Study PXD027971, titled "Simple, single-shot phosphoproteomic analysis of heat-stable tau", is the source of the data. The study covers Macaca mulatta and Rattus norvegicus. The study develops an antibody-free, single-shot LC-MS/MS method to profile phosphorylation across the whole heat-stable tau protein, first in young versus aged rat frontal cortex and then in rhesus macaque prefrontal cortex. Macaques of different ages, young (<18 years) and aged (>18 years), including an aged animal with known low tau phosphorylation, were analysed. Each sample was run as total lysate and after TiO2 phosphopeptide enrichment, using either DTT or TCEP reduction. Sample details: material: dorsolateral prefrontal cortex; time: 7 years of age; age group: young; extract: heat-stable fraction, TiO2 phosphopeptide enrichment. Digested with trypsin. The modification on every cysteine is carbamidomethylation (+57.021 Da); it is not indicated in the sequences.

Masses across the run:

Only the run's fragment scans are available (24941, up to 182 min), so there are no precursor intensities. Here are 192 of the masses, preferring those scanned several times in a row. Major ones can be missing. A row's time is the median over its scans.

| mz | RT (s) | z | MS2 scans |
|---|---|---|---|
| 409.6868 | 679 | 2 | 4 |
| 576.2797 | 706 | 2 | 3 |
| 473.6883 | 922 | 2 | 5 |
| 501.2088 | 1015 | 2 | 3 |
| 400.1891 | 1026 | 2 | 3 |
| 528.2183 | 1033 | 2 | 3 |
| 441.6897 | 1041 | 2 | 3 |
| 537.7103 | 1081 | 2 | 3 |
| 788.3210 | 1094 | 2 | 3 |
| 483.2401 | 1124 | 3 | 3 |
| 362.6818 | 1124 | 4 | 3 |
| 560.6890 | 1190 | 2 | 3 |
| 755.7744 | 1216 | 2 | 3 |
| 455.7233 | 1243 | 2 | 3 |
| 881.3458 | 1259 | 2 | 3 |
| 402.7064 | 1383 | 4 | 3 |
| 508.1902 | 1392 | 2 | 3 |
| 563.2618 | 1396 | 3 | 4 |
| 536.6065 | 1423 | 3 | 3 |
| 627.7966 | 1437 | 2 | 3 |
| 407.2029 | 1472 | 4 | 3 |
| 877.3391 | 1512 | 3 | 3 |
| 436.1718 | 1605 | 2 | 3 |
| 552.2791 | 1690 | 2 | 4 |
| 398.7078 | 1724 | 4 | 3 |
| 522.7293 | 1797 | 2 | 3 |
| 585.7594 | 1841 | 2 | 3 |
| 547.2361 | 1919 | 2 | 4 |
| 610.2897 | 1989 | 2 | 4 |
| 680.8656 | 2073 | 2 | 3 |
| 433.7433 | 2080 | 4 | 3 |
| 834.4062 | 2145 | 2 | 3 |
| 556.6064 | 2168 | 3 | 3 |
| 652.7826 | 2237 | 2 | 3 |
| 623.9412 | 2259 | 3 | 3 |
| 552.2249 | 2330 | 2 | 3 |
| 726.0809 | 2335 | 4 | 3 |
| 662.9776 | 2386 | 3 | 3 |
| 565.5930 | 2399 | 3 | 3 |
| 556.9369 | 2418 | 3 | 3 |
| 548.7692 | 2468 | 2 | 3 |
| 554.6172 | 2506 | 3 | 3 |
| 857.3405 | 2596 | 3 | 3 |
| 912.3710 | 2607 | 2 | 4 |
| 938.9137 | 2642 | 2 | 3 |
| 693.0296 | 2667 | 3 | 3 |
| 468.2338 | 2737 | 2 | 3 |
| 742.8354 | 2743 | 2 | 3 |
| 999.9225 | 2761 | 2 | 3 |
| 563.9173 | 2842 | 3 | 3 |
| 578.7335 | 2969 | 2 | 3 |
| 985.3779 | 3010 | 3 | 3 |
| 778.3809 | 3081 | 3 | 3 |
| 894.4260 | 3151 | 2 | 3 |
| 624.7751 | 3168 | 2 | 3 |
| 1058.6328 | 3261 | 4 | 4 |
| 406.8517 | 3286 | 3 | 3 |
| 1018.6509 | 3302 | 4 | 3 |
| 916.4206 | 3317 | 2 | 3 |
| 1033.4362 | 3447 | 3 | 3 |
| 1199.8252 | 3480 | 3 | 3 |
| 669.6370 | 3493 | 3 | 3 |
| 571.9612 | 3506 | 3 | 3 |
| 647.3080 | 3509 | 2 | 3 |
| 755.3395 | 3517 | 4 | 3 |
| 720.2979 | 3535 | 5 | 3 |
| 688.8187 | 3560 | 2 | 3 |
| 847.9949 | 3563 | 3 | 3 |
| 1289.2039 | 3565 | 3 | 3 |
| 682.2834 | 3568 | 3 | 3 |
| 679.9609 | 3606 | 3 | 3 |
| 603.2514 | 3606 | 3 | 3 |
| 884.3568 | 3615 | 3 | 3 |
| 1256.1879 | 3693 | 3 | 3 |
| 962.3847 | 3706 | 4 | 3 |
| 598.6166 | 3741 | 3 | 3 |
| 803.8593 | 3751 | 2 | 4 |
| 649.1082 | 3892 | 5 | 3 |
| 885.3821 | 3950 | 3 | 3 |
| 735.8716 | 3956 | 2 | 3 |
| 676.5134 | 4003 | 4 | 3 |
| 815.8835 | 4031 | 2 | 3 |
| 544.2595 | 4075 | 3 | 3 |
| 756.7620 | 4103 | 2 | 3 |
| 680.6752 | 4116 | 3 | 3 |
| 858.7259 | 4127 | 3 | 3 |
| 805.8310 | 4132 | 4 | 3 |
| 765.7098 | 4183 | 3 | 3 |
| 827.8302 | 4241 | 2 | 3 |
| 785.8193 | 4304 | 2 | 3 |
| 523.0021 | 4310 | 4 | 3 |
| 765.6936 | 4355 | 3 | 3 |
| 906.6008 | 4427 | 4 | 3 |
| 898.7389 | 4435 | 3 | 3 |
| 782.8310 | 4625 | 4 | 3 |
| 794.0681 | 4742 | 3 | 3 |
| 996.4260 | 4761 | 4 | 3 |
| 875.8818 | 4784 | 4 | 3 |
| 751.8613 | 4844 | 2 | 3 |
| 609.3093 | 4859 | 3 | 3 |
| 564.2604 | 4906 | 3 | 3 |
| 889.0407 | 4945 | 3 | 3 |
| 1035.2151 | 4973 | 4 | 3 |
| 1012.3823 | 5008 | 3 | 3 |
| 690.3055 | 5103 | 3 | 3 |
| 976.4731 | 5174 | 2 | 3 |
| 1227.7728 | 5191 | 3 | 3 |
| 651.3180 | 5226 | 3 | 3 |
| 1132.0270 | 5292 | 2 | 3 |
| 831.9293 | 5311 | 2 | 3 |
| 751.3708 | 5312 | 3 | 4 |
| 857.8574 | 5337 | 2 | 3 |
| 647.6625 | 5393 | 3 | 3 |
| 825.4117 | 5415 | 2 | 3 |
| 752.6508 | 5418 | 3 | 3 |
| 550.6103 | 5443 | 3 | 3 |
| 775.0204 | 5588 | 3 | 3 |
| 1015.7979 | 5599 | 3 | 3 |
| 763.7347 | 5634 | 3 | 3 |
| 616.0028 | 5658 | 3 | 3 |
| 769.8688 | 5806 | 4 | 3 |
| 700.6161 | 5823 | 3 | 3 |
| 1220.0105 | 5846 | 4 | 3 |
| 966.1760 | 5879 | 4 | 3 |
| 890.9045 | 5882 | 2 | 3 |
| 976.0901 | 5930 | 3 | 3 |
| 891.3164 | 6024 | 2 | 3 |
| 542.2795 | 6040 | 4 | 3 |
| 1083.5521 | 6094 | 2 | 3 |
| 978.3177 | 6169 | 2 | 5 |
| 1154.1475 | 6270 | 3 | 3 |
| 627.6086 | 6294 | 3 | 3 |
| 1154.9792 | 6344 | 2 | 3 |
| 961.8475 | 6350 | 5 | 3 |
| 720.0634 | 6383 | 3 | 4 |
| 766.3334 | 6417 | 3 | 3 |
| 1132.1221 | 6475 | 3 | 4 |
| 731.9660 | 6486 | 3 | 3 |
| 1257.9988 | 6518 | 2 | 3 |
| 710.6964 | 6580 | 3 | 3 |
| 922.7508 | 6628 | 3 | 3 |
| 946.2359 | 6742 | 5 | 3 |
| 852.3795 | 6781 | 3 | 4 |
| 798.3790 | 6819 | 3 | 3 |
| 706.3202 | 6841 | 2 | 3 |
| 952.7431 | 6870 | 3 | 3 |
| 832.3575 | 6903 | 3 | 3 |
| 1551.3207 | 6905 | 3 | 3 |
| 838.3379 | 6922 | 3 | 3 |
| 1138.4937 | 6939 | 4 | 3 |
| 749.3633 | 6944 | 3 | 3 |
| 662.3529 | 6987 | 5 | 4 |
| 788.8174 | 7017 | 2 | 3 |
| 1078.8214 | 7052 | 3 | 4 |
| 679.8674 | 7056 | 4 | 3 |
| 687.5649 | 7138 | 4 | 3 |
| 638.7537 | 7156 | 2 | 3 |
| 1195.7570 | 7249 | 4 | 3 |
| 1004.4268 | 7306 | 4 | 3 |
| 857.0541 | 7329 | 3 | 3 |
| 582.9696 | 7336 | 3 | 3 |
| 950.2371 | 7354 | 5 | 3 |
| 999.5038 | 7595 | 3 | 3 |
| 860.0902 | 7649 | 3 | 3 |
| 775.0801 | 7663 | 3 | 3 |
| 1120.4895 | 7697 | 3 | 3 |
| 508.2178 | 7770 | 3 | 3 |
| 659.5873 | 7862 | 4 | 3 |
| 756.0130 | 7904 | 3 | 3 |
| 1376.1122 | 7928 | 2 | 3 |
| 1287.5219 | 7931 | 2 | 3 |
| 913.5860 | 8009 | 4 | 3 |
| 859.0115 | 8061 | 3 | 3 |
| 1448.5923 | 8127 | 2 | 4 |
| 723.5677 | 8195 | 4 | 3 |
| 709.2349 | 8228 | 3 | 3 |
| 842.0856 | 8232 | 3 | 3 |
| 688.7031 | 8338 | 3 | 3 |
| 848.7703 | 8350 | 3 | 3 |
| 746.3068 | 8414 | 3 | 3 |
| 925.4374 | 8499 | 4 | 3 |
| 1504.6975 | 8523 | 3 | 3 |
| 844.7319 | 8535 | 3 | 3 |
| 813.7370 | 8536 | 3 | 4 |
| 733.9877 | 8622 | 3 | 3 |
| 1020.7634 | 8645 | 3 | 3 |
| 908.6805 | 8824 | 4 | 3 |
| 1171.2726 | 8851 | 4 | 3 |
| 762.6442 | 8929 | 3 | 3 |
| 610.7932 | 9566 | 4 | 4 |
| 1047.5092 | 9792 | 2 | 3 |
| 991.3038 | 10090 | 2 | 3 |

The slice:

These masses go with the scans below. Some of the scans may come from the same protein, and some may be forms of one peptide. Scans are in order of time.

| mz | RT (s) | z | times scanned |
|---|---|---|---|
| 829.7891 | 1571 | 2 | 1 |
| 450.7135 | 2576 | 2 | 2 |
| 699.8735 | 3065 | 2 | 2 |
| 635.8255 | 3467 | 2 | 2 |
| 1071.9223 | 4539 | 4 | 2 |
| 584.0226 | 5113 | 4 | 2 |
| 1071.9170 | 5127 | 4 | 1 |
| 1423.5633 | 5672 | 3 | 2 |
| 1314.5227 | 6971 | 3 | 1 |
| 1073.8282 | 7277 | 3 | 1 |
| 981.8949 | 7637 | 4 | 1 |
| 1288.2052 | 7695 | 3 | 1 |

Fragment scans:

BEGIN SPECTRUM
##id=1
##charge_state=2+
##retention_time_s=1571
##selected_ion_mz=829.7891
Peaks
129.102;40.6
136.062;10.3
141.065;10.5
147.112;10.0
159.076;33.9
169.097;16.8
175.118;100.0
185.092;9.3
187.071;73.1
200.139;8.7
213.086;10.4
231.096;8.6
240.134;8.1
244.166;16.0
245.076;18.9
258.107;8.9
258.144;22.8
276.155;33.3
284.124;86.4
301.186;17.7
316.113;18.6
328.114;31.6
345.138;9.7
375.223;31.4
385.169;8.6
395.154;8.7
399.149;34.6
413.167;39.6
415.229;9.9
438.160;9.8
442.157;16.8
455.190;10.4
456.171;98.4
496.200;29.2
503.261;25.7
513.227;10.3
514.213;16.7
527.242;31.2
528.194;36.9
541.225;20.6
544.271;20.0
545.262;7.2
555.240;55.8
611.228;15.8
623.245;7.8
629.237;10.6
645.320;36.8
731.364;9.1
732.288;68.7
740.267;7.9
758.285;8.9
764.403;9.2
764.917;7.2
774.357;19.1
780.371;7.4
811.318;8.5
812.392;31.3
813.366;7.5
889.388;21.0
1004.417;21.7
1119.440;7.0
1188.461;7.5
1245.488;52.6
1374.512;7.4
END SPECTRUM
Explained peaks: 147.112 y1; 244.166 y2; 301.186 y3; 415.229 y4; 544.271 y5; 645.320 y6; 774.357 y7; 889.388 y8; 1004.417 y9; 1119.440 y10; 187.071 b2; 316.113 b3; 129.102 y1-H2O; 527.242 y5-NH3; 1188.461 y11-H3PO4; 1245.488 y12-H3PO4; 623.245 y12-H3PO4++; 442.157 b5-H3PO4; 159.076 a2; 345.138 int(TEN)
Proposed peptide: GEEGS(ph)DDDETENGPK (secure, 99%)
From: RNA polymerase-associated protein CTR9 homolog (CTR9, G7NDX3)

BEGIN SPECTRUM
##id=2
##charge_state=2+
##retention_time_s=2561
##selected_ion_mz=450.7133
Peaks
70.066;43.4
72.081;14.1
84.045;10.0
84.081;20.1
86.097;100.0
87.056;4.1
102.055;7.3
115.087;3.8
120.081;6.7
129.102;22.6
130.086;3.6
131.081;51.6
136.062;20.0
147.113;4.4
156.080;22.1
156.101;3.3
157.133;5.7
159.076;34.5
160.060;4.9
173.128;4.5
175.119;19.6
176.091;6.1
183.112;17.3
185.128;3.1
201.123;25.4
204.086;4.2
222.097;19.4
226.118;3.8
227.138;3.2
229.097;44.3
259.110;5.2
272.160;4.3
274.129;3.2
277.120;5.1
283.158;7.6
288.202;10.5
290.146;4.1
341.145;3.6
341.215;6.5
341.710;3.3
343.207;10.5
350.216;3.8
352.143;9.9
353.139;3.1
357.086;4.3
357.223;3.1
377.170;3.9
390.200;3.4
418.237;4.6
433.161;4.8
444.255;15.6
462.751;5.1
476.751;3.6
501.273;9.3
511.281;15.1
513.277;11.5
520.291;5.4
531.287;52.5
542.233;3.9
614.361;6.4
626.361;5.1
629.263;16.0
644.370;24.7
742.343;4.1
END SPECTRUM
Explained peaks: 175.119 y1; 288.202 y2; 542.233 y4; 629.263 y5; 742.343 y6; 159.076 b2; 272.160 b3; 357.223 y3-H3PO4; 444.255 y4-H3PO4; 531.287 y5-H3PO4; 644.370 y6-H3PO4; 131.081 a2; 157.133 int(AL-CO); 173.128 int(LS-CO); 183.112 int(LS-H2O); 185.128 int(AL); 201.123 int(LS); 86.097 imm. L/I
Proposed peptide: SALSSS(ph)LR (uncertain, 45%); else SALSS(ph)SLR (outside chance, 30%)
Too few site-determining ions to place the modification firmly.
From: IQ motif and SEC7 domain-containing protein 1 (Iqsec1, A0A0G2JUG7, Rattus norvegicus), if the peptide is right

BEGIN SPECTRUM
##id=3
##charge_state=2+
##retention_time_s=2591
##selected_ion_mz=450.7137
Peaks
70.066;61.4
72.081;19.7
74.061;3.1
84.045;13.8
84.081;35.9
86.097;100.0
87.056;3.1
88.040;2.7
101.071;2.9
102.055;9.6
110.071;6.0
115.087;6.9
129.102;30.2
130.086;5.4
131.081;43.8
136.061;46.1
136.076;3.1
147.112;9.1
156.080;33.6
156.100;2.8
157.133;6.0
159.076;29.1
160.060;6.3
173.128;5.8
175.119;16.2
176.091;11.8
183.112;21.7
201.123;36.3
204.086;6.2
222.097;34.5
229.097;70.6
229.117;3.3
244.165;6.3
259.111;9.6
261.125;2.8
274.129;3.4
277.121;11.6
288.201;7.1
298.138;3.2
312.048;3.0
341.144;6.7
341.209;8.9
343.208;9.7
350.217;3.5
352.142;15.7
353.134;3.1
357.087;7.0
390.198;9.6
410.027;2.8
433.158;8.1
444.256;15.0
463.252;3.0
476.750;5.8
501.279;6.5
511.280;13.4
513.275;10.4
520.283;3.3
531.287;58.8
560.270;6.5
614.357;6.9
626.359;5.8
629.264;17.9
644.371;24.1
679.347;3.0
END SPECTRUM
Explained peaks: 175.119 y1; 288.201 y2; 629.264 y5; 159.076 b2; 444.256 y4-H3PO4; 531.287 y5-H3PO4; 644.371 y6-H3PO4; 131.081 a2; 244.165 a3; 86.097 imm. L/I
Proposed peptide: SALSS(ph)SLR (outside chance, 35%); else SALS(ph)SSLR (outside chance, 15%); else SALSSS(ph)LR (outside chance, 10%)
Too few site-determining ions to place the modification firmly.
From: IQ motif and SEC7 domain-containing protein 1 (Iqsec1, A0A0G2JUG7, Rattus norvegicus), if the peptide is right

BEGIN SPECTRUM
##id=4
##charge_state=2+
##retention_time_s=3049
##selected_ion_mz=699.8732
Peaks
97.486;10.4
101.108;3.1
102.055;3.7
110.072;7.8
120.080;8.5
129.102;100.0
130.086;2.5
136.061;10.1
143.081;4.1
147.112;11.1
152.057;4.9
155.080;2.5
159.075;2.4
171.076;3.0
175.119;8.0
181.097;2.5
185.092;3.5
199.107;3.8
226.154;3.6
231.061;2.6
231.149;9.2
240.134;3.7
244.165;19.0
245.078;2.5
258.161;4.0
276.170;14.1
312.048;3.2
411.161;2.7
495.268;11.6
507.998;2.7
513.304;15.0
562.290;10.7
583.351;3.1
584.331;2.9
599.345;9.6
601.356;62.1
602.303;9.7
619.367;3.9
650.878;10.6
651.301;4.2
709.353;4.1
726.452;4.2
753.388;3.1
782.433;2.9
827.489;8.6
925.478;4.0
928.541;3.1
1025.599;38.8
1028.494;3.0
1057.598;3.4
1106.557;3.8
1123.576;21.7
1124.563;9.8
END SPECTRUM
Explained peaks: 147.112 y1; 244.165 y2; 411.161 y3; 753.388 y6; 925.478 y8; 1123.576 y10; 562.290 y10++; 276.170 b2; 129.102 y1-H2O; 130.086 y1-NH3; 226.154 y2-H2O; 726.452 y7-H3PO4; 827.489 y8-H3PO4; 928.541 y9-H3PO4; 1025.599 y10-H3PO4; 513.304 y10-H3PO4++; 258.161 b2-H2O; 1057.598 b10-H3PO4; 101.108 a1; 650.878 p-H3PO4++; 120.080 imm. F
Proposed peptide: KFPTTATKIS(ph)PK (secure, 98%)
From: Protein phosphatase 1 regulatory subunit (PPP1R12A, I0FRY0)

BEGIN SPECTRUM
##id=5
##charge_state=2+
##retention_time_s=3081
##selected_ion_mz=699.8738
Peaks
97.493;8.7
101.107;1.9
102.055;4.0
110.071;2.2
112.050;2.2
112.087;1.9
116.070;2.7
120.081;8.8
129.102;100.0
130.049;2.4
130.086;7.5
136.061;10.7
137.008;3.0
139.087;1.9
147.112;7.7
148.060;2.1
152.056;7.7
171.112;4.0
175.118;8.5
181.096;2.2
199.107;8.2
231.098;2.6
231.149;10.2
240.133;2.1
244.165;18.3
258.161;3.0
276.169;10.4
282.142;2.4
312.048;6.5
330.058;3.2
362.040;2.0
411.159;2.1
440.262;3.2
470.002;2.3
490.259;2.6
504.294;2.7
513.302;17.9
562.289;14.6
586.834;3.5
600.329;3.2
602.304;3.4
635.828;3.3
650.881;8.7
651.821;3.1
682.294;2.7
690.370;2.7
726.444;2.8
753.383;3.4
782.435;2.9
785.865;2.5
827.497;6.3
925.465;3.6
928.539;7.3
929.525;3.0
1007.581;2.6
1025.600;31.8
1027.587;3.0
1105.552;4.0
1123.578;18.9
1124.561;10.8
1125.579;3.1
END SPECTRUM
The same precursor as scan 4. The peaks in common include scan 4's b2, y1, y2, y3, y6, y8, y10 and y10++.
Explained peaks: 147.112 y1; 244.165 y2; 411.159 y3; 753.383 y6; 925.465 y8; 1123.578 y10; 562.289 y10++; 635.828 y11++; 276.169 b2; 129.102 y1-H2O; 130.086 y1-NH3; 726.444 y7-H3PO4; 827.497 y8-H3PO4; 928.539 y9-H3PO4; 1025.600 y10-H3PO4; 1105.552 y10-H2O; 513.302 y10-H3PO4++; 586.834 y11-H3PO4++; 258.161 b2-H2O; 101.107 a1; 650.881 p-H3PO4++; 171.112 int(PT-CO); 181.096 int(PT-H2O); 199.107 int(PT); 600.329 int(PTTATK); 120.081 imm. F
Proposed peptide: KFPTTATKIS(ph)PK (secure, 98%)
From: Protein phosphatase 1 regulatory subunit (PPP1R12A, I0FRY0)

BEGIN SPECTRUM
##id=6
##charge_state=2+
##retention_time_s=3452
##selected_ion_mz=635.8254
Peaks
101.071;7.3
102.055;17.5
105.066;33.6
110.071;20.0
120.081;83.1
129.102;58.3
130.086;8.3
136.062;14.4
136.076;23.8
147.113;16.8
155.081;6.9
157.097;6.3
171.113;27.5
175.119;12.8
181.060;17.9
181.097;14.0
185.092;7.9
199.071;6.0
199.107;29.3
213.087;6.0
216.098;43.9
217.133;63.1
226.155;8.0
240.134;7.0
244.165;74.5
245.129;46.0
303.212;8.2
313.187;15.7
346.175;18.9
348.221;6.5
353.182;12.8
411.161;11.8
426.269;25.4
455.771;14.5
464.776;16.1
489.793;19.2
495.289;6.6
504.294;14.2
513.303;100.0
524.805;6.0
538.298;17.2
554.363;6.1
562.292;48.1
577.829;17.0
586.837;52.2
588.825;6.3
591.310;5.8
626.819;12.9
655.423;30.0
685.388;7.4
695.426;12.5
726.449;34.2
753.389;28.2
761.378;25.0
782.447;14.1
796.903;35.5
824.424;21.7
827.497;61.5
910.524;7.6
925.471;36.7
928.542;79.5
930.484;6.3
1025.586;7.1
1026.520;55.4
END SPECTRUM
Compared with scan 4, this peptide measures about 128.10 Da lighter. Shared peaks include scan 4's y1, y2, y3, y6, y8 and y10++.
Explained peaks: 147.113 y1; 244.165 y2; 411.161 y3; 753.389 y6; 824.424 y7; 925.471 y8; 1026.520 y9; 562.292 y10++; 245.129 b2; 346.175 b3; 129.102 y1-H2O; 130.086 y1-NH3; 226.155 y2-H2O; 313.187 y3-H3PO4; 426.269 y4-H3PO4; 554.363 y5-H3PO4; 726.449 y7-H3PO4; 827.497 y8-H3PO4; 928.542 y9-H3PO4; 464.776 y9-H3PO4++; 1025.586 y10-H3PO4; 513.303 y10-H3PO4++; 217.133 a2; 586.837 p-H3PO4++; 626.819 p-H2O++; 171.113 int(PT-CO); 181.097 int(PT-H2O); 199.107 int(PT); 120.081 imm. F
Proposed peptide: FPTTATKIS(ph)PK (secure, 99%)
From: Protein phosphatase 1 regulatory subunit (PPP1R12A, I0FRY0)

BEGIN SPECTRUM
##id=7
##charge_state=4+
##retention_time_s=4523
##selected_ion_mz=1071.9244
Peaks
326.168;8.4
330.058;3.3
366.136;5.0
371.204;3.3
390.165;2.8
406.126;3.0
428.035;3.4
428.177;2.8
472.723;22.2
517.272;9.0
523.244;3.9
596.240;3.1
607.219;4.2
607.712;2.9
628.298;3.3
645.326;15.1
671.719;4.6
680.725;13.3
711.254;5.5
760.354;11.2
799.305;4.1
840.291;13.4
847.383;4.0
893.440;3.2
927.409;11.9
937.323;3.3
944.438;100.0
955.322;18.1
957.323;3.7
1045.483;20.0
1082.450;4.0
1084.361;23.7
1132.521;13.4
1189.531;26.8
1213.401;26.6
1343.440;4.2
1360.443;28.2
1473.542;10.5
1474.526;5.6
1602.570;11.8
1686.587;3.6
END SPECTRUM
Explained peaks: 517.272 y4; 645.326 y5; 760.354 y6; 847.383 y7; 944.438 y8; 472.723 y8++; 1045.483 y9; 523.244 y9++; 1132.521 y10; 1189.531 y11; 711.254 b6; 840.291 b7; 955.322 b8; 1084.361 b9; 1213.401 b10; 1360.443 b11; 680.725 b11++; 1473.542 b12; 1602.570 b13; 371.204 y3-H2O; 628.298 y5-NH3; 927.409 y8-NH3; 937.323 b8-H2O; 671.719 b11-H2O++; 390.165 int(EM(ox)L); 406.126 int(EEM(ox)); 428.177 int(PSDQ)
Proposed peptide: DLHDDDEDEEM(ox)LETADGESMNTEESNQGSTPSDQQQNK (probable, 90%)
From: Protein phosphatase 1 regulatory inhibitor subunit 2 (PPP1R2, F6T1H7)

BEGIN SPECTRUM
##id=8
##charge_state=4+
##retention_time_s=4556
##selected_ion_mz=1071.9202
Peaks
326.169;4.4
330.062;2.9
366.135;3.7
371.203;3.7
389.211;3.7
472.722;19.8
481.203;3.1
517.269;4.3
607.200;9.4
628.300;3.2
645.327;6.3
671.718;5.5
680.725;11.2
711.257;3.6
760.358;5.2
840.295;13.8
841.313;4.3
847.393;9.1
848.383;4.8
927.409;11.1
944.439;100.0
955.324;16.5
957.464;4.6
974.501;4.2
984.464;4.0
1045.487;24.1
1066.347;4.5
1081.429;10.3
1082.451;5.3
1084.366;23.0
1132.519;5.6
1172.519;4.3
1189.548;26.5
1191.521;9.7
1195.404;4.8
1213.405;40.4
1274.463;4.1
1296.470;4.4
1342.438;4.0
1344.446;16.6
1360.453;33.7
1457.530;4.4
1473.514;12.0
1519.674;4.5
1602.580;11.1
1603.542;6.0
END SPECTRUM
Explained peaks: 389.211 y3; 517.269 y4; 645.327 y5; 760.358 y6; 847.393 y7; 944.439 y8; 472.722 y8++; 1045.487 y9; 1132.519 y10; 1189.548 y11; 481.203 b4; 711.257 b6; 840.295 b7; 955.324 b8; 1084.366 b9; 1213.405 b10; 607.200 b10++; 1344.446 b11; 1457.530 b12; 371.203 y3-H2O; 628.300 y5-NH3; 927.409 y8-NH3; 1172.519 y11-NH3; 1066.347 b9-H2O; 1195.404 b10-H2O
Proposed peptide: DLHDDDEDEEMLETADGESM(ox)NTEESNQGSTPSDQQQNK (uncertain, 45%); else DLHDDDEDEEM(ox)LETADGESMNTEESNQGSTPSDQQQNK (uncertain, 45%)
Too few site-determining ions to place the modification firmly.
From: Protein phosphatase 1 regulatory inhibitor subunit 2 (PPP1R2, F6T1H7)

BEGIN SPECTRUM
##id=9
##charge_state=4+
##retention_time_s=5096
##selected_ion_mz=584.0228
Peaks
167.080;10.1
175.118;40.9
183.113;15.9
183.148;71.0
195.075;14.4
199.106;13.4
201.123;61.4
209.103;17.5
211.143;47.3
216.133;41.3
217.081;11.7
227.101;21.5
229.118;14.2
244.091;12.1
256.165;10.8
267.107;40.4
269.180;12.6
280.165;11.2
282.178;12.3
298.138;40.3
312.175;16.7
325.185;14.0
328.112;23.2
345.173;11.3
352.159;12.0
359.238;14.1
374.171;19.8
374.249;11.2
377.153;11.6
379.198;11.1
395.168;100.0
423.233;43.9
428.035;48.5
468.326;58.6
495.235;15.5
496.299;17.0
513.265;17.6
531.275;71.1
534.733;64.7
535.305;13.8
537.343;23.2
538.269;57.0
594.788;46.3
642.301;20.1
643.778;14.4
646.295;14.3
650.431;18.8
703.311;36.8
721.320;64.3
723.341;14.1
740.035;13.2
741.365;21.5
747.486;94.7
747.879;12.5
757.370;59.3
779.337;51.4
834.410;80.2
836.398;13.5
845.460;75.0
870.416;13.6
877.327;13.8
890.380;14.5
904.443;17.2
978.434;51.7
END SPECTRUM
Explained peaks: 175.118 y1; 312.175 y2; 538.269 y4; 877.327 y7; 643.778 y11++; 267.107 b2; 395.168 b3; 721.320 b7; 834.410 b8; 779.337 y7-H3PO4; 978.434 y9-H3PO4; 594.788 y11-H3PO4++; 377.153 b3-H2O; 703.311 b7-H2O; 352.159 b7-H2O++; 282.178 int(PLA); 325.185 int(NPL)
Proposed peptide: EHQPASALVNPLAQGDS(ph)PEHR (secure, 99%)
From: Protein transport protein sec16 (SEC16A, F7DM84)

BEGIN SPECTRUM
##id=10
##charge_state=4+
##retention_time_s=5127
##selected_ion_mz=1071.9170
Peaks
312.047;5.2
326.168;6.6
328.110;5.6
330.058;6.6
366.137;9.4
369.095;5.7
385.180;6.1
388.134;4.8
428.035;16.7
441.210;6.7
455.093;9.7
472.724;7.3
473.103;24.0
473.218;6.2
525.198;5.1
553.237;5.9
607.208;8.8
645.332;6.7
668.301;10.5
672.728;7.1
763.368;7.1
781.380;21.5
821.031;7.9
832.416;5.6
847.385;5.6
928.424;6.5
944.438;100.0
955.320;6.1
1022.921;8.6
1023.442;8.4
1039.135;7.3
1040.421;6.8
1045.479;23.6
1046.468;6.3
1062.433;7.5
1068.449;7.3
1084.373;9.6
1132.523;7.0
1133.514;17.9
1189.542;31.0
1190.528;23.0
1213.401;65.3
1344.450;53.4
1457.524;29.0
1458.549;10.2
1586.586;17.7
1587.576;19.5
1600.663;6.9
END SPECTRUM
Same precursor as scan 7, but 10 min later. A modification may sit on another residue here, which would move the fragments between the two sites. Recurring here: scan 7's b10, y5, y7, y8, y8++, y9, y10 and y11.
Explained peaks: 645.332 y5; 847.385 y7; 944.438 y8; 472.724 y8++; 1045.479 y9; 1132.523 y10; 1189.542 y11; 955.320 b8; 1084.373 b9; 1213.401 b10; 607.208 b10++; 1344.450 b11; 672.728 b11++; 1457.524 b12; 1586.586 b13; 385.180 int(QQQ); 1587.576 b13 iso1
Proposed peptide: DLHDDDEDEEMLETADGESM(ox)NTEESNQGSTPSDQQQNK (probable, 90%)
From: Protein phosphatase 1 regulatory inhibitor subunit 2 (PPP1R2, F6T1H7)

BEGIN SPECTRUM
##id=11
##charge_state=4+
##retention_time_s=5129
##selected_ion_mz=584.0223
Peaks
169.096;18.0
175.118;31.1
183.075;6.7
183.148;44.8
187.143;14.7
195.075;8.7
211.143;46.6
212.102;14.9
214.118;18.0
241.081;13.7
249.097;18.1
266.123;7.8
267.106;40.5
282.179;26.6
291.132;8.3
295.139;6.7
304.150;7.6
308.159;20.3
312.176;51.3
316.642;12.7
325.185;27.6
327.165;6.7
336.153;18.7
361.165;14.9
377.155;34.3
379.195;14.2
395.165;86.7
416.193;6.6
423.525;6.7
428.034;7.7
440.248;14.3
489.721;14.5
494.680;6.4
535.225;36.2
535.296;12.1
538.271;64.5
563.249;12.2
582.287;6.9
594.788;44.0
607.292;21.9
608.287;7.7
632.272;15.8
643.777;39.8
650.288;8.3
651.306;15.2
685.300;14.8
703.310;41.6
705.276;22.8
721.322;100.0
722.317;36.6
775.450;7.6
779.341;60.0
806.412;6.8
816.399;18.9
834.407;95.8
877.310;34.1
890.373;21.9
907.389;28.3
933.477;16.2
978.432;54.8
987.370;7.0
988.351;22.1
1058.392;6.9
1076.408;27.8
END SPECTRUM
Same precursor as scan 9. Recurring here: scan 9's b3, b7, b8, y1, y2, y4, y7 and y11++.
Explained peaks: 175.118 y1; 312.176 y2; 538.271 y4; 705.276 y5; 877.310 y7; 1076.408 y9; 643.777 y11++; 267.106 b2; 395.165 b3; 563.249 b5; 650.288 b6; 721.322 b7; 361.165 b7++; 834.407 b8; 933.477 b9; 607.292 y5-H3PO4; 304.150 y5-H3PO4++; 722.317 y6-H3PO4; 779.341 y7-H3PO4; 907.389 y8-H3PO4; 987.370 y8-H2O; 988.351 y8-NH3; 494.680 y8-NH3++; 978.432 y9-H3PO4; 1058.392 y9-H2O; 489.721 y9-H3PO4++; 594.788 y11-H3PO4++; 249.097 b2-H2O; 377.155 b3-H2O; 632.272 b6-H2O; 316.642 b6-H2O++; 703.310 b7-H2O; 816.399 b8-H2O; 806.412 a8; 169.096 int(PA); 183.148 int(PL-CO); 211.143 int(PL); 212.102 int(NP); 214.118 int(VN); 266.123 int(HQ); 282.179 int(PLA); 325.185 int(NPL); 327.165 int(PASA); 440.248 int(PASAL); 582.287 int(PLAQGD)
Proposed peptide: EHQPASALVNPLAQGDS(ph)PEHR (secure, 99%)
From: Protein transport protein sec16 (SEC16A, F7DM84)

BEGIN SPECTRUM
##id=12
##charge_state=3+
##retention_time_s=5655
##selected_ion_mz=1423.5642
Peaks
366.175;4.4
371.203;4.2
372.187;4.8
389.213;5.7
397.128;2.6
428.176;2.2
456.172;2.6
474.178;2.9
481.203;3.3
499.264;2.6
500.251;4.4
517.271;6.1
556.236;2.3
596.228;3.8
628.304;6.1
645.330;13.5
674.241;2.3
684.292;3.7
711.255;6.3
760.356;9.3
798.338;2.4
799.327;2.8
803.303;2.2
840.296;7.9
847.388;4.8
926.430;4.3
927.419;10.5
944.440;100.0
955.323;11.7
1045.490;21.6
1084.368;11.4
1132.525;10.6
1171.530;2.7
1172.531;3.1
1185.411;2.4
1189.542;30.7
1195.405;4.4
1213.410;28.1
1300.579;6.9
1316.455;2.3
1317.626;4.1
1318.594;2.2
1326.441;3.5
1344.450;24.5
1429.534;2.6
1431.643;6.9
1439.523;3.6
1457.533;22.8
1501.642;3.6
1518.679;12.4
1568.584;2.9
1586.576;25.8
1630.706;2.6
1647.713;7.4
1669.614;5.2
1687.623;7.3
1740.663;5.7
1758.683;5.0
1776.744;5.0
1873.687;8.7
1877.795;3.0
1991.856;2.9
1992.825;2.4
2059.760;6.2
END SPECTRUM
Compared with scan 10, this peptide measures about 15.97 Da lighter. Recurring here: scan 10's b12, b13, y5, y7, y8, y9, y10 and y11.
Explained peaks: 389.213 y3; 517.271 y4; 645.330 y5; 760.356 y6; 847.388 y7; 944.440 y8; 1045.490 y9; 1132.525 y10; 1189.542 y11; 1431.643 y13; 1518.679 y14; 1647.713 y15; 1776.744 y16; 1877.795 y17; 1991.856 y18; 366.175 b3; 481.203 b4; 596.228 b5; 711.255 b6; 840.296 b7; 955.323 b8; 1084.368 b9; 1213.410 b10; 1344.450 b11; 1457.533 b12; 1586.576 b13; 1687.623 b14; 1873.687 b16; 2059.760 b18; 371.203 y3-H2O; 372.187 y3-NH3; 499.264 y4-H2O; 628.304 y5-NH3; 926.430 y8-H2O; 927.419 y8-NH3; 1171.530 y11-H2O; 1300.579 y12-NH3; 1501.642 y14-NH3; 1195.405 b10-H2O; 1326.441 b11-H2O; 1439.523 b12-H2O; 1669.614 b14-H2O; 1740.663 b15-H2O; 1185.411 a10; 1316.455 a11; 1429.534 a12; 428.176 int(PSDQ); 556.236 int(PSDQQ); 684.292 int(PSDQQQ); 1172.531 y11-H2O iso1
Proposed peptide: DLHDDDEDEEMLETADGESMNTEESNQGSTPSDQQQNK (secure, 99%)
From: Protein phosphatase 1 regulatory inhibitor subunit 2 (PPP1R2, F6T1H7)

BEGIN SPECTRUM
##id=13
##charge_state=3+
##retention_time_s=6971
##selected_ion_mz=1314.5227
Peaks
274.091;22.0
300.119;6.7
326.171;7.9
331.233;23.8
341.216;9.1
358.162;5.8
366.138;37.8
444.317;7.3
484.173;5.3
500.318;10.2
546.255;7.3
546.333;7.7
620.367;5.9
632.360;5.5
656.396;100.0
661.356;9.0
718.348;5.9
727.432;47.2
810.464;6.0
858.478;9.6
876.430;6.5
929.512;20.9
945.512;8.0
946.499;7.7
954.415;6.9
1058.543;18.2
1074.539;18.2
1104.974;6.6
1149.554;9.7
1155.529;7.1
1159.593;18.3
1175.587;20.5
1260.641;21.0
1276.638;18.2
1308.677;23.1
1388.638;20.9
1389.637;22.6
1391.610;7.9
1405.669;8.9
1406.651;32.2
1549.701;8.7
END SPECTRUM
Explained peaks: 331.233 y3; 444.317 y4; 656.396 y6; 727.432 y7; 858.478 y8; 929.512 y9; 1058.543 y10; 1159.593 y11; 1260.641 y12; 358.162 b3; 326.171 int(PDI)
Proposed peptide: IDEPST(ph)PYHSM(ox)MGDDEDACSDTETTEAMAPDILAK isolated at M+2 (outside chance, 30%); else IDEPS(ph)TPYHSM(ox)MGDDEDACSDTETTEAMAPDILAK isolated at M+2 (outside chance, 15%); else IDEPS(ph)TPYHSMM(ox)GDDEDACSDTETTEAMAPDILAK isolated at M+2 (outside chance, 15%); else IDEPSTPYHSM(ox)MGDDEDACS(ph)DTETTEAMAPDILAK isolated at M+2 (outside chance, 10%)
Too few site-determining ions to place the modification firmly.
From: Protein phosphatase 1 regulatory inhibitor subunit 2 (PPP1R2, F6T1H7), if the peptide is right

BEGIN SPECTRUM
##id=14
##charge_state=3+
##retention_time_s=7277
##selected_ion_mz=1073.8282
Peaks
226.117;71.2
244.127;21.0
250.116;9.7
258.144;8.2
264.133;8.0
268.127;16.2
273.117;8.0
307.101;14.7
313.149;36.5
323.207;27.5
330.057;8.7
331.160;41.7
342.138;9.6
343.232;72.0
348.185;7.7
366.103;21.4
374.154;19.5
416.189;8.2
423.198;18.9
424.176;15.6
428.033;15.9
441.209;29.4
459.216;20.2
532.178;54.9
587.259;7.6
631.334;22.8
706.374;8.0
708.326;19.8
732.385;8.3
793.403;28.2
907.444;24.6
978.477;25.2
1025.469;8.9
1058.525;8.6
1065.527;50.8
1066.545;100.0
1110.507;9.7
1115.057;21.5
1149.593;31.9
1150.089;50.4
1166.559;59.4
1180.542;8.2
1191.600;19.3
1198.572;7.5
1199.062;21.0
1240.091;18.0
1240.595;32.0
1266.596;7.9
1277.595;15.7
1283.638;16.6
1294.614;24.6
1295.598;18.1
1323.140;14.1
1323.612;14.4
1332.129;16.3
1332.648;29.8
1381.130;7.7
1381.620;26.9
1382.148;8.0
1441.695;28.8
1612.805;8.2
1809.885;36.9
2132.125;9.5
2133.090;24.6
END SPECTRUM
Explained peaks: 343.232 y3; 706.374 y6; 793.403 y7; 907.444 y8; 978.477 y9; 1166.559 y11; 1294.614 y12; 1441.695 y13; 1809.885 y17; 1066.545 y20++; 1198.572 y22++; 1381.130 y25++; 244.127 b3; 331.160 b4; 459.216 b5; 1277.595 y12-NH3; 1149.593 y22-H3PO4++; 1240.091 y23-H3PO4++; 1332.129 y25-H3PO4++; 226.117 b3-H2O; 313.149 b4-H2O; 441.209 b5-H2O; 273.117 int(SAN); 323.207 int(PPK); 366.103 int(PST(ph)); 587.259 int(PS(ph)PPK); 1150.089 y22-H3PO4++ iso1; 1240.595 y23-H3PO4++ iso1
Proposed peptide: GSVSQPST(ph)PS(ph)PPKPTGIFQTSANSSFEPVK (secure, 99%)
From: Protein transport protein sec16 (SEC16A, F7DM84)

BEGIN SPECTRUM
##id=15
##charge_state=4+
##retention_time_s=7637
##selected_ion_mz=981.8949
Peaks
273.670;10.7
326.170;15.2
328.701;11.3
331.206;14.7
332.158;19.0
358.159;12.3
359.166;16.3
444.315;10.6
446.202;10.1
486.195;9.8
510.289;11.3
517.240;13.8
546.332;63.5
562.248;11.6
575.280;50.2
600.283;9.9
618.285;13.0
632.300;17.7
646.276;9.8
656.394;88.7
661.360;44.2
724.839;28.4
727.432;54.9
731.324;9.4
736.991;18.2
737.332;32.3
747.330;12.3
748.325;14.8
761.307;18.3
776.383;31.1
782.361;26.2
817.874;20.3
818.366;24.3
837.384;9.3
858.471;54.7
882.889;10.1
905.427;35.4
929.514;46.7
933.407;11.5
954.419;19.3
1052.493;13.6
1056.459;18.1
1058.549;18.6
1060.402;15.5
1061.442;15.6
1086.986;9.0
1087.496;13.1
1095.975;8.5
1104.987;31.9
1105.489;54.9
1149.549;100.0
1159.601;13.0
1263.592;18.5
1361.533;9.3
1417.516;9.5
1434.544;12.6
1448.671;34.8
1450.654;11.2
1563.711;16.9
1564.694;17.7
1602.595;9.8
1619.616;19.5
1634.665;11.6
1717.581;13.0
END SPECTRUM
Explained peaks: 331.206 y3; 546.332 y5; 273.670 y5++; 661.360 y6; 776.383 y7; 905.427 y8; 1052.493 y9; 1149.549 y10; 575.280 y10++; 1263.592 y11; 632.300 y11++; 1448.671 y14; 724.839 y14++; 446.202 b4; 517.240 b5; 618.285 b6; 747.330 b7; 933.407 b8; 1717.581 b15; 1095.975 y22-NH3++; 1361.533 b12-H3PO4; 1619.616 b15-H3PO4; 332.158 int(PYA); 562.248 int(PYATE); 748.325 int(PYATEW)
Proposed peptide: GQPYATEWS(ph)DDESGNPFGGSEANGGANPFEDDSKGVR (probable, 90%)
From: Protein kinase C and casein kinase substrate in neurons protein 1 (PACSIN1, G7MRS0)

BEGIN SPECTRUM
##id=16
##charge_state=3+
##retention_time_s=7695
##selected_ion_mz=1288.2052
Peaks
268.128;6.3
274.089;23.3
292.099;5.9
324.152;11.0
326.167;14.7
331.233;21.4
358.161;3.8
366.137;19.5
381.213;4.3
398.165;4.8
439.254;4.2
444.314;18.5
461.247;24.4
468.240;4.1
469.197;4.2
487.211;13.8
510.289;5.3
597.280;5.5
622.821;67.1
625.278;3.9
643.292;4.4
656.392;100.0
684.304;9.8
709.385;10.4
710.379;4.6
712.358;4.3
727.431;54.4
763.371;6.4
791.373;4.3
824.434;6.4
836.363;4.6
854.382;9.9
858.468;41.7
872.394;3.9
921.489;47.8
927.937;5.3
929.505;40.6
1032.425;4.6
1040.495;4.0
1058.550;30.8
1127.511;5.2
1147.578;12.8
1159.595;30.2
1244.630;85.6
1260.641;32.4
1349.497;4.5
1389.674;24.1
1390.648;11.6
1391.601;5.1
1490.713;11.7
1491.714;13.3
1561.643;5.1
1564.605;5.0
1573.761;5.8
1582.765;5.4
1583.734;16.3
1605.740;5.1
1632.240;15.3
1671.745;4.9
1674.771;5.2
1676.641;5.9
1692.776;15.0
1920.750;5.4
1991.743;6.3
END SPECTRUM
Explained peaks: 331.233 y3; 444.314 y4; 656.392 y6; 727.431 y7; 858.468 y8; 929.505 y9; 1058.550 y10; 1159.595 y11; 1260.641 y12; 1389.674 y13; 1490.713 y14; 1605.740 y15; 1692.776 y16; 358.161 b3; 643.292 b6; 1127.511 b10; 1674.771 y16-H2O; 625.278 b6-H2O; 326.167 int(PDI); 439.254 int(PDIL); 510.289 int(PDILA); 1491.714 y14 iso1
Proposed peptide: IDEPSTPYHSMM(ox)GDDEDACSDTETTEAMAPDILAK isolated at M+3 (uncertain, 45%); else IDEPSTPYHSM(ox)MGDDEDACSDTETTEAMAPDILAK isolated at M+3 (uncertain, 45%)
Too few site-determining ions to place the modification firmly.
From: Protein phosphatase 1 regulatory inhibitor subunit 2 (PPP1R2, F6T1H7)

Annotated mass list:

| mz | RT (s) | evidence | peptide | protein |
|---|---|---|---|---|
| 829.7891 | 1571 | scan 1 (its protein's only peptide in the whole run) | GEEGS(ph)DDDETENGPK | CTR9 (rests on one peptide) |
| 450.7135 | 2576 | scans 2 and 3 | SALSSS(ph)LR (only a guess) | Iqsec1, if the peptide is right |
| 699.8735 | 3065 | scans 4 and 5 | KFPTTATKIS(ph)PK | PPP1R12A |
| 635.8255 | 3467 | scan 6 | FPTTATKIS(ph)PK | PPP1R12A |
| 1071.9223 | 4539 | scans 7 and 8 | DLHDDDEDEEM(ox)LETADGESMNTEESNQGSTPSDQQQNK | PPP1R2 |
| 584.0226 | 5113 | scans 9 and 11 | EHQPASALVNPLAQGDS(ph)PEHR | SEC16A |
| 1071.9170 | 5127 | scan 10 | DLHDDDEDEEMLETADGESM(ox)NTEESNQGSTPSDQQQNK | PPP1R2 |
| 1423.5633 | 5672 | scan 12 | DLHDDDEDEEMLETADGESMNTEESNQGSTPSDQQQNK | PPP1R2 |
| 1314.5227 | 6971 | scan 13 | IDEPST(ph)PYHSM(ox)MGDDEDACSDTETTEAMAPDILAK isolated at M+2 (only a guess) | PPP1R2, if the peptide is right |
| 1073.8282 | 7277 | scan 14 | GSVSQPST(ph)PS(ph)PPKPTGIFQTSANSSFEPVK | SEC16A |
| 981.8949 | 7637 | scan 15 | GQPYATEWS(ph)DDESGNPFGGSEANGGANPFEDDSKGVR | PACSIN1 |
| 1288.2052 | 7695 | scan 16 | IDEPSTPYHSMM(ox)GDDEDACSDTETTEAMAPDILAK isolated at M+3 (site uncertain) | PPP1R2 |

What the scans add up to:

- Scans 4, 5 and 6: 2 peptides of Protein phosphatase 1 regulatory subunit (PPP1R12A, I0FRY0). These scans cover residues 413-424 of its 1029 residues.
- Scans 7, 8, 10, 12 and 16: 2 peptides of Protein phosphatase 1 regulatory inhibitor subunit 2 (PPP1R2, F6T1H7). These scans cover residues 68-102 and 164-201 of its 205 residues. Scan 13 may belong here too.
- Scans 9, 11 and 14: 2 peptides of Protein transport protein sec16 (SEC16A, F7DM84). These scans cover residues 326-346 and 586-615 of its 2345 residues.